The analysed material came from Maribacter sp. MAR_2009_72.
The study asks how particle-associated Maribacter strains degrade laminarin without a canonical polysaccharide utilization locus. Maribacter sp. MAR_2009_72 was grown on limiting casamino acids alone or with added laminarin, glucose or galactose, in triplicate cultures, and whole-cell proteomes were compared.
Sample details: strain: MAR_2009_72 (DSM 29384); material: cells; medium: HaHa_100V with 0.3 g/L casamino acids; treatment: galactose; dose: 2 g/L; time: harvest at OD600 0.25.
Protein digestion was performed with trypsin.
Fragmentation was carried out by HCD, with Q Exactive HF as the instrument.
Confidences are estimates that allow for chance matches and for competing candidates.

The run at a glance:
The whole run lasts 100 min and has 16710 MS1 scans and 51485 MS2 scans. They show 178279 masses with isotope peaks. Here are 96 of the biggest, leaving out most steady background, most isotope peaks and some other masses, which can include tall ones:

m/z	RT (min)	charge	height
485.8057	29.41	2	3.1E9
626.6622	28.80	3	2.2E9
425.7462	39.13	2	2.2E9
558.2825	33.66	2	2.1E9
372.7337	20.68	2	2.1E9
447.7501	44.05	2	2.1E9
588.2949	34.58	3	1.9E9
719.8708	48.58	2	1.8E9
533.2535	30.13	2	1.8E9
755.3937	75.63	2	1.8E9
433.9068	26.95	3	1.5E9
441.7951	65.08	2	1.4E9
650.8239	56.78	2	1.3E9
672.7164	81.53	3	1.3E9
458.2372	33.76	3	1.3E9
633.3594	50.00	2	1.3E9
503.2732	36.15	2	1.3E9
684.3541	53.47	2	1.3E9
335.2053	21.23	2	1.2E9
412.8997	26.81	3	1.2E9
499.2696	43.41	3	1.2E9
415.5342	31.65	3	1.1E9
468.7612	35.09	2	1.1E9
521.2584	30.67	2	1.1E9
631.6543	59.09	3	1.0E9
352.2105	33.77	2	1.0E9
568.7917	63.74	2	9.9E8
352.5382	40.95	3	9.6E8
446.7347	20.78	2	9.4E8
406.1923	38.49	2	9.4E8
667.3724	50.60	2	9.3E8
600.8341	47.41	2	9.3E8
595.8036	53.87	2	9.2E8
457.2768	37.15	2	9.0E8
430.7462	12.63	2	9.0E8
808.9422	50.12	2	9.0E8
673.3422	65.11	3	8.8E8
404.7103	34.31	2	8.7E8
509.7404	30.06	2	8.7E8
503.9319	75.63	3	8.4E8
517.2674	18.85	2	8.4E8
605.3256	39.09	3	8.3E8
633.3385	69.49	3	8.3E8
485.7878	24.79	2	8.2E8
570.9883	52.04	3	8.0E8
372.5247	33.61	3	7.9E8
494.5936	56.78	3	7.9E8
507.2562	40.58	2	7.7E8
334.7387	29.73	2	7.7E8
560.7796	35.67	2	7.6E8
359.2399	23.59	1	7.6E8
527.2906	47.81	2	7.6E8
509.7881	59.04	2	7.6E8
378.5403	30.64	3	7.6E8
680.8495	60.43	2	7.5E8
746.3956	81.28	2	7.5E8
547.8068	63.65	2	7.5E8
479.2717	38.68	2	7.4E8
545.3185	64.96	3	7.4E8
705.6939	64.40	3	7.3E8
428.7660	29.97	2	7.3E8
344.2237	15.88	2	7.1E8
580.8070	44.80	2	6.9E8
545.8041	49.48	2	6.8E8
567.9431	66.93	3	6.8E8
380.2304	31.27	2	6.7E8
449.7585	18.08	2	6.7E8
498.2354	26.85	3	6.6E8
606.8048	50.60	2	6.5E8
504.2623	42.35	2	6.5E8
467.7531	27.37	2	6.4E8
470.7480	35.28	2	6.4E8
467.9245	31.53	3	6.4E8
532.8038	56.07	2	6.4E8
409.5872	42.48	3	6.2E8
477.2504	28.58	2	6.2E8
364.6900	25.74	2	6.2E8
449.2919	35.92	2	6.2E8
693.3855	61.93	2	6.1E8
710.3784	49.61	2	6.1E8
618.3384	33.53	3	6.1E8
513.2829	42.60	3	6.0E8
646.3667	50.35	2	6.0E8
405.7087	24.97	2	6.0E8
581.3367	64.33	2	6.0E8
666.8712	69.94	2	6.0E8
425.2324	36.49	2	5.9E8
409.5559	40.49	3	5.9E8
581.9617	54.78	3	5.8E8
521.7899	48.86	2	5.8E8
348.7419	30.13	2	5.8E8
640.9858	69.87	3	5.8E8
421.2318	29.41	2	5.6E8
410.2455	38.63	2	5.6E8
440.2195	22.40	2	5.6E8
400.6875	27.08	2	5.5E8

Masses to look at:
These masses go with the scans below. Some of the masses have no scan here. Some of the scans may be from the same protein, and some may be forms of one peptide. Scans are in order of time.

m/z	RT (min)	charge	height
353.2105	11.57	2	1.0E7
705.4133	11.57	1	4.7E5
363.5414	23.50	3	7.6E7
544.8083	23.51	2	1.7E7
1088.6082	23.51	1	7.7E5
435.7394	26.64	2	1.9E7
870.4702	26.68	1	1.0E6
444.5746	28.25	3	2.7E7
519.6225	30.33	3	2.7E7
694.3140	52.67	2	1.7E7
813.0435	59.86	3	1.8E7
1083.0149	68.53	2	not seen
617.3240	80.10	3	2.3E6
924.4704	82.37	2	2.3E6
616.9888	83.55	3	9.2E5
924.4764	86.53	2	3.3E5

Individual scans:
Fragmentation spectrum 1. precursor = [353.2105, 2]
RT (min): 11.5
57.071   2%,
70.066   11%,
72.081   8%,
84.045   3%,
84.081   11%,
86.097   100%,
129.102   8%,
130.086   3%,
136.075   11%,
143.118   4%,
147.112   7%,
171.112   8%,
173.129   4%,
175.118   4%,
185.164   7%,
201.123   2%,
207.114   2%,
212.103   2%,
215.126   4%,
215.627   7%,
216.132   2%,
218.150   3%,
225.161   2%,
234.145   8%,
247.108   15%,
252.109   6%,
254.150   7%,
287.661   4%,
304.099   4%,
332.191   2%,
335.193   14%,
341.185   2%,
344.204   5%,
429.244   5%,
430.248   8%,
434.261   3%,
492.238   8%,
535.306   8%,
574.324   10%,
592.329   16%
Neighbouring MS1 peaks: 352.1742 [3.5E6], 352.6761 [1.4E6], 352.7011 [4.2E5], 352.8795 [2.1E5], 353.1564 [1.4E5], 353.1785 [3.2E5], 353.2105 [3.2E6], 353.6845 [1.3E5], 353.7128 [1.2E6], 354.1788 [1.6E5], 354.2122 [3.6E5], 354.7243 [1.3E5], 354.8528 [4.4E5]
Peak annotations: [(147.112, "y1 +K"), (234.145, "y2 +S"), (335.193, "y3 +T"), (434.261, "y4 +V"), (535.306, "y5 +T"), (592.329, "y6 +G"), (171.112, "b2 +LG"), (129.102, "y1-H2O"), (130.086, "y1-NH3"), (216.132, "y2-H2O"), (574.324, "y6-H2O"), (287.661, "y6-H2O^2"), (254.150, "b3-H2O"), (143.118, "a2"), (344.204, "parent-H2O^2"), (173.129, "int TV-CO"), (201.123, "int TV"), (72.081, "Imm-V"), (84.081, "Imm-K-NH3"), (86.097, "Imm-L/I")]
Match: LGTVTSK
Chance of being right: 95%

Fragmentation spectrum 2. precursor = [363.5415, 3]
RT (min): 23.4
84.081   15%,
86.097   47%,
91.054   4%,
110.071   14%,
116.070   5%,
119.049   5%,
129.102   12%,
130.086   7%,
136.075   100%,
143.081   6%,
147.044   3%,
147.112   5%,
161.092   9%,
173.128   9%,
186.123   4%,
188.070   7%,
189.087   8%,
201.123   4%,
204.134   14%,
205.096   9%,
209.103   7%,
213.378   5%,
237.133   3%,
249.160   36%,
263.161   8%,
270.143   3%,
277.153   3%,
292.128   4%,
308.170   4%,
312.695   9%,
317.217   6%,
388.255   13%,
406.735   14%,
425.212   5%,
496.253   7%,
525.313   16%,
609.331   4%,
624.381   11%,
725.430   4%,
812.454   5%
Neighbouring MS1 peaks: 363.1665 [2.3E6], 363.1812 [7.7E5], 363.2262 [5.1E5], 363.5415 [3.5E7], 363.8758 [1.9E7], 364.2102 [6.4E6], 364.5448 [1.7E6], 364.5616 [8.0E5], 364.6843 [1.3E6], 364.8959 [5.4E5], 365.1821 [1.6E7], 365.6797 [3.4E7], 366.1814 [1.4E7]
Peak annotations: [(147.112, "y1 +K"), (204.134, "y2 +G"), (317.217, "y3 +I"), (388.255, "y4 +A"), (525.313, "y5 +H"), (263.161, "y5^2"), (624.381, "y6 +V"), (312.695, "y6^2"), (725.430, "y7 +T"), (812.454, "y8 +S"), (406.735, "y8^2"), (277.153, "b2 +YI"), (129.102, "y1-H2O"), (130.086, "y1-NH3"), (186.123, "y2-H2O"), (249.160, "a2"), (161.092, "int ST-CO"), (173.128, "int IS-CO"), (189.087, "int ST"), (201.123, "int IS"), (209.103, "int HA"), (237.133, "int VH"), (308.170, "int VHA"), (425.212, "int STVH"), (84.081, "Imm-K-NH3"), (86.097, "Imm-L/I"), (110.071, "Imm-H"), (136.075, "Imm-Y")]
Match: YISTVHAIGK
Chance of being right: 99%

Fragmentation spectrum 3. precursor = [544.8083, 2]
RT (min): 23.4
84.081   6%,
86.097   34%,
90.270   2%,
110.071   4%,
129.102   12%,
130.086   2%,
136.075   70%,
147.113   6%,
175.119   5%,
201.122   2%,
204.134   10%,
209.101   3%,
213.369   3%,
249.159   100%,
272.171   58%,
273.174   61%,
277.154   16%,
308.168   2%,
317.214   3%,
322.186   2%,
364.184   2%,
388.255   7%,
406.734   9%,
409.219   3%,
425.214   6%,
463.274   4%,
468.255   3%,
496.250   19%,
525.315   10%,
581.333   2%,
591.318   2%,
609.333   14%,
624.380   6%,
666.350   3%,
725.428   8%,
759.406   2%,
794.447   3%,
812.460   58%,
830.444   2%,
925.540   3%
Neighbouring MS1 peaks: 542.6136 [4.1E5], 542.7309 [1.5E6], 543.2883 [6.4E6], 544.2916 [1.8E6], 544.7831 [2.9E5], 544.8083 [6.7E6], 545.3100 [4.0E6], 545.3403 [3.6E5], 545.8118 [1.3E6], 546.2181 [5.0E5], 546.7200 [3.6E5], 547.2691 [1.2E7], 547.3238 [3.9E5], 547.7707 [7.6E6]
The same neutral mass as scan 2, at another charge and at about the same time. Shared peaks include scan 2's y2, y3, y4, y5, y6, y7, y8 and y8^2.
Peak annotations: [(147.113, "y1 +K"), (204.134, "y2 +G"), (317.214, "y3 +I"), (388.255, "y4 +A"), (525.315, "y5 +H"), (624.380, "y6 +V"), (725.428, "y7 +T"), (812.460, "y8 +S"), (406.734, "y8^2"), (925.540, "y9 +I"), (463.274, "y9^2"), (277.154, "b2 +YI"), (364.184, "b3 +S"), (129.102, "y1-H2O"), (130.086, "y1-NH3"), (794.447, "y8-H2O"), (249.159, "a2"), (201.122, "int IS"), (209.101, "int HA"), (322.186, "int HAI"), (409.219, "int TVHA"), (425.214, "int STVH"), (84.081, "Imm-K-NH3"), (86.097, "Imm-L/I"), (110.071, "Imm-H"), (136.075, "Imm-Y")]
Match: YISTVHAIGK
Chance of being right: 99%

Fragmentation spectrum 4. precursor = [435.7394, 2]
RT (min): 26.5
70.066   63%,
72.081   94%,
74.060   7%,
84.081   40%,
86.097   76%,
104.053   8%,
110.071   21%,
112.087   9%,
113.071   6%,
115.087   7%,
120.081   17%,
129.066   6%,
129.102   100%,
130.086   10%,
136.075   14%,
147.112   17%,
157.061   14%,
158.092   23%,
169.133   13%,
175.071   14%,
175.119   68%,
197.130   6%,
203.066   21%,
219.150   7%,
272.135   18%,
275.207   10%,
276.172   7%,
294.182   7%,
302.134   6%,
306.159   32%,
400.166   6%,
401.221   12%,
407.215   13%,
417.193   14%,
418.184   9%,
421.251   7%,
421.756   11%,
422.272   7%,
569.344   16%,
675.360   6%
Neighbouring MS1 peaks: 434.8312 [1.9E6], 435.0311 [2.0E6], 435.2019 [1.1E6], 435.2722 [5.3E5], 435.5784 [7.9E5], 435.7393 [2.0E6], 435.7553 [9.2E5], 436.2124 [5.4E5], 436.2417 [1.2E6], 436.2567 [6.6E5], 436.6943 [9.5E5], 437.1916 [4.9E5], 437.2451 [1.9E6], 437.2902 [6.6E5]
Peak annotations: [(147.112, "y1 +K"), (275.207, "y2 +K"), (422.272, "y3 +F"), (569.344, "y4 +F"), (203.066, "b2 +SD"), (302.134, "b3 +V"), (129.102, "y1-H2O"), (130.086, "y1-NH3"), (175.071, "a2"), (72.081, "Imm-V"), (84.081, "Imm-K-NH3"), (120.081, "Imm-F")]
Match: SDVFFKK
Chance of being right: 99%

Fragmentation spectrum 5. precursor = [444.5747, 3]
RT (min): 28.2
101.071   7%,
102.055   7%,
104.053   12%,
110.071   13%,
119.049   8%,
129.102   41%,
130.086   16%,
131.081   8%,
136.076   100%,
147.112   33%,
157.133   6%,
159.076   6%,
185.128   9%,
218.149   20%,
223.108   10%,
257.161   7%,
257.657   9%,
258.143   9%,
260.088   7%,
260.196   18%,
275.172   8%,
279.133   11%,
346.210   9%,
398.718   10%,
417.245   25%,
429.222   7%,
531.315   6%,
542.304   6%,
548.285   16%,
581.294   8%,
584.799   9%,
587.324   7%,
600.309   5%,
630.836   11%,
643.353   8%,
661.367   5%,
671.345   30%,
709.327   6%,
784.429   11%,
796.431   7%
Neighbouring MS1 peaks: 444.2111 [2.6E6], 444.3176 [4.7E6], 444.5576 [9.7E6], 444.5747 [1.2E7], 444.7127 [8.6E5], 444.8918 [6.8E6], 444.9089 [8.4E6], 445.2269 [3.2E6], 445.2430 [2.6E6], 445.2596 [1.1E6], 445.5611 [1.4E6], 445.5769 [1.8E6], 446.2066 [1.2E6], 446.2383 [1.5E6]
Peak annotations: [(147.112, "y1 +K"), (275.172, "y2 +Q"), (346.210, "y3 +A"), (417.245, "y4 +A"), (548.285, "y5 +M"), (661.367, "y6 +I"), (587.324, "y10^2"), (630.836, "y11^2 +S"), (159.076, "b2 +AS"), (429.222, "b4 +NR"), (542.304, "b5 +L"), (671.345, "b6 +E"), (784.429, "b7 +I"), (129.102, "y1-H2O"), (130.086, "y1-NH3"), (257.161, "y2-H2O"), (258.143, "y2-NH3"), (584.799, "b11-NH3^2"), (131.081, "a2"), (643.353, "a6"), (101.071, "Imm-Q"), (102.055, "Imm-E"), (104.053, "Imm-M")]
Match: ASNRLEIMAAQK
Chance of being right: 99%

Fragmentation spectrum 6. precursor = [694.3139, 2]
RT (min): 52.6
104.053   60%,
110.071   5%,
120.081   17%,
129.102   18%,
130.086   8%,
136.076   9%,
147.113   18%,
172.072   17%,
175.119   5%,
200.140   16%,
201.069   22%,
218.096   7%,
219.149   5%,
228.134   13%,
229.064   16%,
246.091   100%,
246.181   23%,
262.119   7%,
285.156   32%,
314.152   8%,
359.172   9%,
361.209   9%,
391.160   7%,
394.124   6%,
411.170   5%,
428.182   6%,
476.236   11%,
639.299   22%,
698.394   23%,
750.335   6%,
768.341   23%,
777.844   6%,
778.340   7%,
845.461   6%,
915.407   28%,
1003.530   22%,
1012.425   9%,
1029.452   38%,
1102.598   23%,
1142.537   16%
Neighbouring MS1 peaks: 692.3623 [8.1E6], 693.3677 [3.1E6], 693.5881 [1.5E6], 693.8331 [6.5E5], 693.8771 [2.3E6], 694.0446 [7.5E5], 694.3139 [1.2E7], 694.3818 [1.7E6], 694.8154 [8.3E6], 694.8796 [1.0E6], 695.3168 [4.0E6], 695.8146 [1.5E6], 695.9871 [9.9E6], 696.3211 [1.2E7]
Peak annotations: [(147.113, "y1 +K"), (246.181, "y2 +V"), (361.209, "y3 +D"), (476.236, "y4 +D"), (639.299, "y5 +Y"), (768.341, "y6 +E"), (915.407, "y7 +F"), (1029.452, "y8 +N"), (1142.537, "y9 +I"), (246.091, "b2 +MN"), (359.172, "b3 +I"), (129.102, "y1-H2O"), (130.086, "y1-NH3"), (750.335, "y6-H2O"), (1012.425, "y8-NH3"), (229.064, "b2-NH3"), (218.096, "a2"), (200.140, "int NI-CO"), (228.134, "int NI"), (262.119, "int NF"), (391.160, "int NFE"), (394.124, "int YDD"), (104.053, "Imm-M"), (120.081, "Imm-F"), (136.076, "Imm-Y")]
Match: MNINFEYDDVK
Chance of being right: 99%

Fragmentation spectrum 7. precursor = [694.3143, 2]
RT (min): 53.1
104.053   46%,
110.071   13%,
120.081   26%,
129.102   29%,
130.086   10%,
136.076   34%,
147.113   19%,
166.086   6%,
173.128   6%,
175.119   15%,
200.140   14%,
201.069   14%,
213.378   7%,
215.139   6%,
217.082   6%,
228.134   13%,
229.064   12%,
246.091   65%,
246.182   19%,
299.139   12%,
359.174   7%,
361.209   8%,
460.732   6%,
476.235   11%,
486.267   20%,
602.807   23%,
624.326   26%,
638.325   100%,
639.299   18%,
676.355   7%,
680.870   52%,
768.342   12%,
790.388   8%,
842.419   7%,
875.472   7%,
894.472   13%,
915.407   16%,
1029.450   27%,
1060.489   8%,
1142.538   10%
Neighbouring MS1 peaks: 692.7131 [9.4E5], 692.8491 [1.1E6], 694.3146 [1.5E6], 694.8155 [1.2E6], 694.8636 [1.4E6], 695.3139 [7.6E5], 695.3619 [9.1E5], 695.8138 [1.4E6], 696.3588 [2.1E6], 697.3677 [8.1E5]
The same precursor as scan 6. The peaks in common include scan 6's y2, y3, y4, y5, y6, y7, y8 and y9.
Peak annotations: [(147.113, "y1 +K"), (246.182, "y2 +V"), (361.209, "y3 +D"), (476.235, "y4 +D"), (639.299, "y5 +Y"), (768.342, "y6 +E"), (915.407, "y7 +F"), (1029.450, "y8 +N"), (1142.538, "y9 +I"), (246.091, "b2 +MN"), (359.174, "b3 +I"), (129.102, "y1-H2O"), (130.086, "y1-NH3"), (229.064, "b2-NH3"), (200.140, "int NI-CO"), (228.134, "int NI"), (104.053, "Imm-M"), (120.081, "Imm-F"), (136.076, "Imm-Y")]
Match: MNINFEYDDVK
Chance of being right: 99%

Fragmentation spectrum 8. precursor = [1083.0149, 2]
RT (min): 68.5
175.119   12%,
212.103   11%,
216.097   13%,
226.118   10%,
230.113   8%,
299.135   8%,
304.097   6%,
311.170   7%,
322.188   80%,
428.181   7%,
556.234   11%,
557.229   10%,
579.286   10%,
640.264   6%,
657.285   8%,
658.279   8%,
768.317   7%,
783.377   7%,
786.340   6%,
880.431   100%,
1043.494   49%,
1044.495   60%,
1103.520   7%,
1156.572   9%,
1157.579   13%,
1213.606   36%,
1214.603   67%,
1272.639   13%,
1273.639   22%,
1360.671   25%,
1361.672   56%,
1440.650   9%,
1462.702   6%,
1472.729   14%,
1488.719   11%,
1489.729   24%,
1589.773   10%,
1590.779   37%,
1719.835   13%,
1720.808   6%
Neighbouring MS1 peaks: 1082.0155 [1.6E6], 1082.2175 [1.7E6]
Peak annotations: [(175.119, "y1 +R"), (322.188, "y2 +F"), (579.286, "y5 +AAD"), (783.377, "y7 +GF"), (880.431, "y8 +P"), (1043.494, "y9 +Y"), (1156.572, "y10 +I"), (1213.606, "y11 +G"), (1360.671, "y12 +F"), (1488.719, "y13 +Q"), (1589.773, "y14 +T"), (230.113, "b3 +GAT"), (1044.495, "y19-H2O^2"), (212.103, "b3-H2O"), (428.181, "b5-NH3"), (556.234, "b6-H2O"), (657.285, "b7-H2O"), (216.097, "int TN"), (1157.579, "y10 isotope"), (1214.603, "y11 isotope"), (1361.672, "y12 isotope"), (1489.729, "y13 isotope"), (1590.779, "y14 isotope")]
Match: GATNTETQFGIYPGFAADFR via the M+2 peak
Chance of being right: 98%

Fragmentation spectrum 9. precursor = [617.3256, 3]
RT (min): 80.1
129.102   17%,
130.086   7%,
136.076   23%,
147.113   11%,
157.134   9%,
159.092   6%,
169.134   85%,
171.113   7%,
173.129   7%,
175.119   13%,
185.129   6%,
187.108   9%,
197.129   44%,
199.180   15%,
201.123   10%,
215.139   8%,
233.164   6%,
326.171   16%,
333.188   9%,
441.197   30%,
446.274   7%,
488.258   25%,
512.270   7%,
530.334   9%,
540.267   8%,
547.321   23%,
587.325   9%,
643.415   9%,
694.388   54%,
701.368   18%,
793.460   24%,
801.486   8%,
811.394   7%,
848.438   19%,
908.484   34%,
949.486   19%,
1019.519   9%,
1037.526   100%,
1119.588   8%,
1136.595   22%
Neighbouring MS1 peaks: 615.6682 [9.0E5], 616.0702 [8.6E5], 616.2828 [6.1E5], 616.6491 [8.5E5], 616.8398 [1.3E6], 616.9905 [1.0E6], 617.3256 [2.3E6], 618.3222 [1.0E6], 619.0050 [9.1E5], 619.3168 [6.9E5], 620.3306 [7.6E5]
Peak annotations: [(175.119, "y1 +R"), (530.334, "y4 +EIL"), (643.415, "y5 +I"), (801.486, "y7 +SA"), (185.129, "b2 +AL"), (157.134, "a2")]
Match: ALVEADGDFESAIEILR via the M+2 peak
Chance of being right: 80%

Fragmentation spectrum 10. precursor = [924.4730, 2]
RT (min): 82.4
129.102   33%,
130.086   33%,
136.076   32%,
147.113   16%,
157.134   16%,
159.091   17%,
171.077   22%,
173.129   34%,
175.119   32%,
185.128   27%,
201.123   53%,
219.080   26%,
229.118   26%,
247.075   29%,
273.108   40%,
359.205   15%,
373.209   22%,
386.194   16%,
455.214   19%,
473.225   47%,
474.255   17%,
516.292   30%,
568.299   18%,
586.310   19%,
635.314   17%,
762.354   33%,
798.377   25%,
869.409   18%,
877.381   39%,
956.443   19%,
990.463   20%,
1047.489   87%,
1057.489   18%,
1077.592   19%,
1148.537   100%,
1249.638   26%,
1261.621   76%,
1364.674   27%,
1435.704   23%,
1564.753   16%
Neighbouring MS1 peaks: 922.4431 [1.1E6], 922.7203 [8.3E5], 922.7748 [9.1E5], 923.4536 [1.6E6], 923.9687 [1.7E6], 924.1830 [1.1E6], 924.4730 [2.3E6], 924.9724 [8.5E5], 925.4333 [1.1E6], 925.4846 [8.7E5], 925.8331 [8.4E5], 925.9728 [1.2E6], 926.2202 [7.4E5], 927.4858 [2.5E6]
Peak annotations: [(175.119, "y1 +R"), (1077.592, "y9"), (1249.638, "y11 +GD"), (1364.674, "y12 +D"), (1435.704, "y13 +A"), (1564.753, "y14 +E"), (185.128, "b2 +AL"), (157.134, "a2")]
Match: ALVEADGDFESAIEILR
Chance of being right: 90%

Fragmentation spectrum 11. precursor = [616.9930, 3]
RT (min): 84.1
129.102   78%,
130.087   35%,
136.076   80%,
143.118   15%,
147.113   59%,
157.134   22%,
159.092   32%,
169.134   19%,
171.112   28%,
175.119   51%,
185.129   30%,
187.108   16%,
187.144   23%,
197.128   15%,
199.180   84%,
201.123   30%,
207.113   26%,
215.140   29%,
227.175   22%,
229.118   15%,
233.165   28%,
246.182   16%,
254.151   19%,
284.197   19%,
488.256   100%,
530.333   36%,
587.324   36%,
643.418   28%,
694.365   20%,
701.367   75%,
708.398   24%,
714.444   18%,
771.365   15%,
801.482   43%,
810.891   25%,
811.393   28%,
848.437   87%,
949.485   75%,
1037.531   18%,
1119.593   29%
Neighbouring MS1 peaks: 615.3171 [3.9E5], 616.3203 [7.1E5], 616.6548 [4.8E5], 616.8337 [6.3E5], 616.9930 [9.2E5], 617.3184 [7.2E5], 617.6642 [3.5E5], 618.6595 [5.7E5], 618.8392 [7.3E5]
Peak annotations: [(175.119, "y1 +R"), (530.333, "y4 +EIL"), (643.418, "y5 +I"), (714.444, "y6 +A"), (801.482, "y7 +S"), (185.129, "b2 +AL"), (284.197, "b3 +V"), (771.365, "b8"), (157.134, "a2")]
Match: ALVEADGDFESAIEILR via the M+1 peak
Chance of being right: 90%

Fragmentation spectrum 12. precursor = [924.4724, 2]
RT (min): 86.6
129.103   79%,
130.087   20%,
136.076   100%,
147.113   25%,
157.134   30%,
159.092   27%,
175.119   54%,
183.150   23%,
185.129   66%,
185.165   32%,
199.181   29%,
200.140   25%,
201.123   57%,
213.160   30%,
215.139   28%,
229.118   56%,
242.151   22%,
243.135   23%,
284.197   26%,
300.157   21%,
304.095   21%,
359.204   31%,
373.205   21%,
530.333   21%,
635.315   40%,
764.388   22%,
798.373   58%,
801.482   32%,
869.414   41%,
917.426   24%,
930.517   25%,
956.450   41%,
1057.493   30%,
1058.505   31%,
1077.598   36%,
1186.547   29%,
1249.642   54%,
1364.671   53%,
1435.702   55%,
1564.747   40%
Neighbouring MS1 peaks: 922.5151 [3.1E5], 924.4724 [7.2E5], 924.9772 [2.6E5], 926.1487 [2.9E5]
The same precursor as scan 10, but 4 min later. Recurring here: that scan's b2, y1, y9, y11, y12, y13 and y14.
Peak annotations: [(175.119, "y1 +R"), (530.333, "y4 +EIL"), (801.482, "y7 +SAI"), (930.517, "y8 +E"), (1077.598, "y9 +F"), (1249.642, "y11 +GD"), (1364.671, "y12 +D"), (1435.702, "y13 +A"), (1564.747, "y14 +E"), (185.129, "b2 +AL"), (284.197, "b3 +V"), (157.134, "a2"), (300.157, "int VEA")]
Match: ALVEADGDFESAIEILR
Chance of being right: 99%

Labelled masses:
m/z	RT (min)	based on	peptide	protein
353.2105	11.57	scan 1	LGTVTSK	-
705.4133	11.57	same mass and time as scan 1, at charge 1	LGTVTSK	-
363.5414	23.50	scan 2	YISTVHAIGK	-
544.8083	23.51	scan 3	YISTVHAIGK	-
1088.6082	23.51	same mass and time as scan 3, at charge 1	YISTVHAIGK	-
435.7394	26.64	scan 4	SDVFFKK	Sigma-54 modulation protein (A0A1H4SQK4)
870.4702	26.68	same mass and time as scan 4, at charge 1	SDVFFKK	Sigma-54 modulation protein (A0A1H4SQK4)
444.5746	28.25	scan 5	ASNRLEIMAAQK	Sigma-54 modulation protein (A0A1H4SQK4)
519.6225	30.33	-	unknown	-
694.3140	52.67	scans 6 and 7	MNINFEYDDVK	Sigma-54 modulation protein (A0A1H4SQK4)
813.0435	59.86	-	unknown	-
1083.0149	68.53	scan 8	GATNTETQFGIYPGFAADFR via the M+2 peak	-
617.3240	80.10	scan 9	ALVEADGDFESAIEILR via the M+2 peak (uncertain)	-
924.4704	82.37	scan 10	ALVEADGDFESAIEILR	-
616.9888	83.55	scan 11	ALVEADGDFESAIEILR via the M+1 peak	-
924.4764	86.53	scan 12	ALVEADGDFESAIEILR	-

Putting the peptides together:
- Scans 4, 5, 6 and 7: 3 peptides of Sigma-54 modulation protein (SAMN05192540_3240, A0A1H4SQK4, Maribacter dokdonensis). These scans cover residues 1-23 and 37-43 of its 100 residues.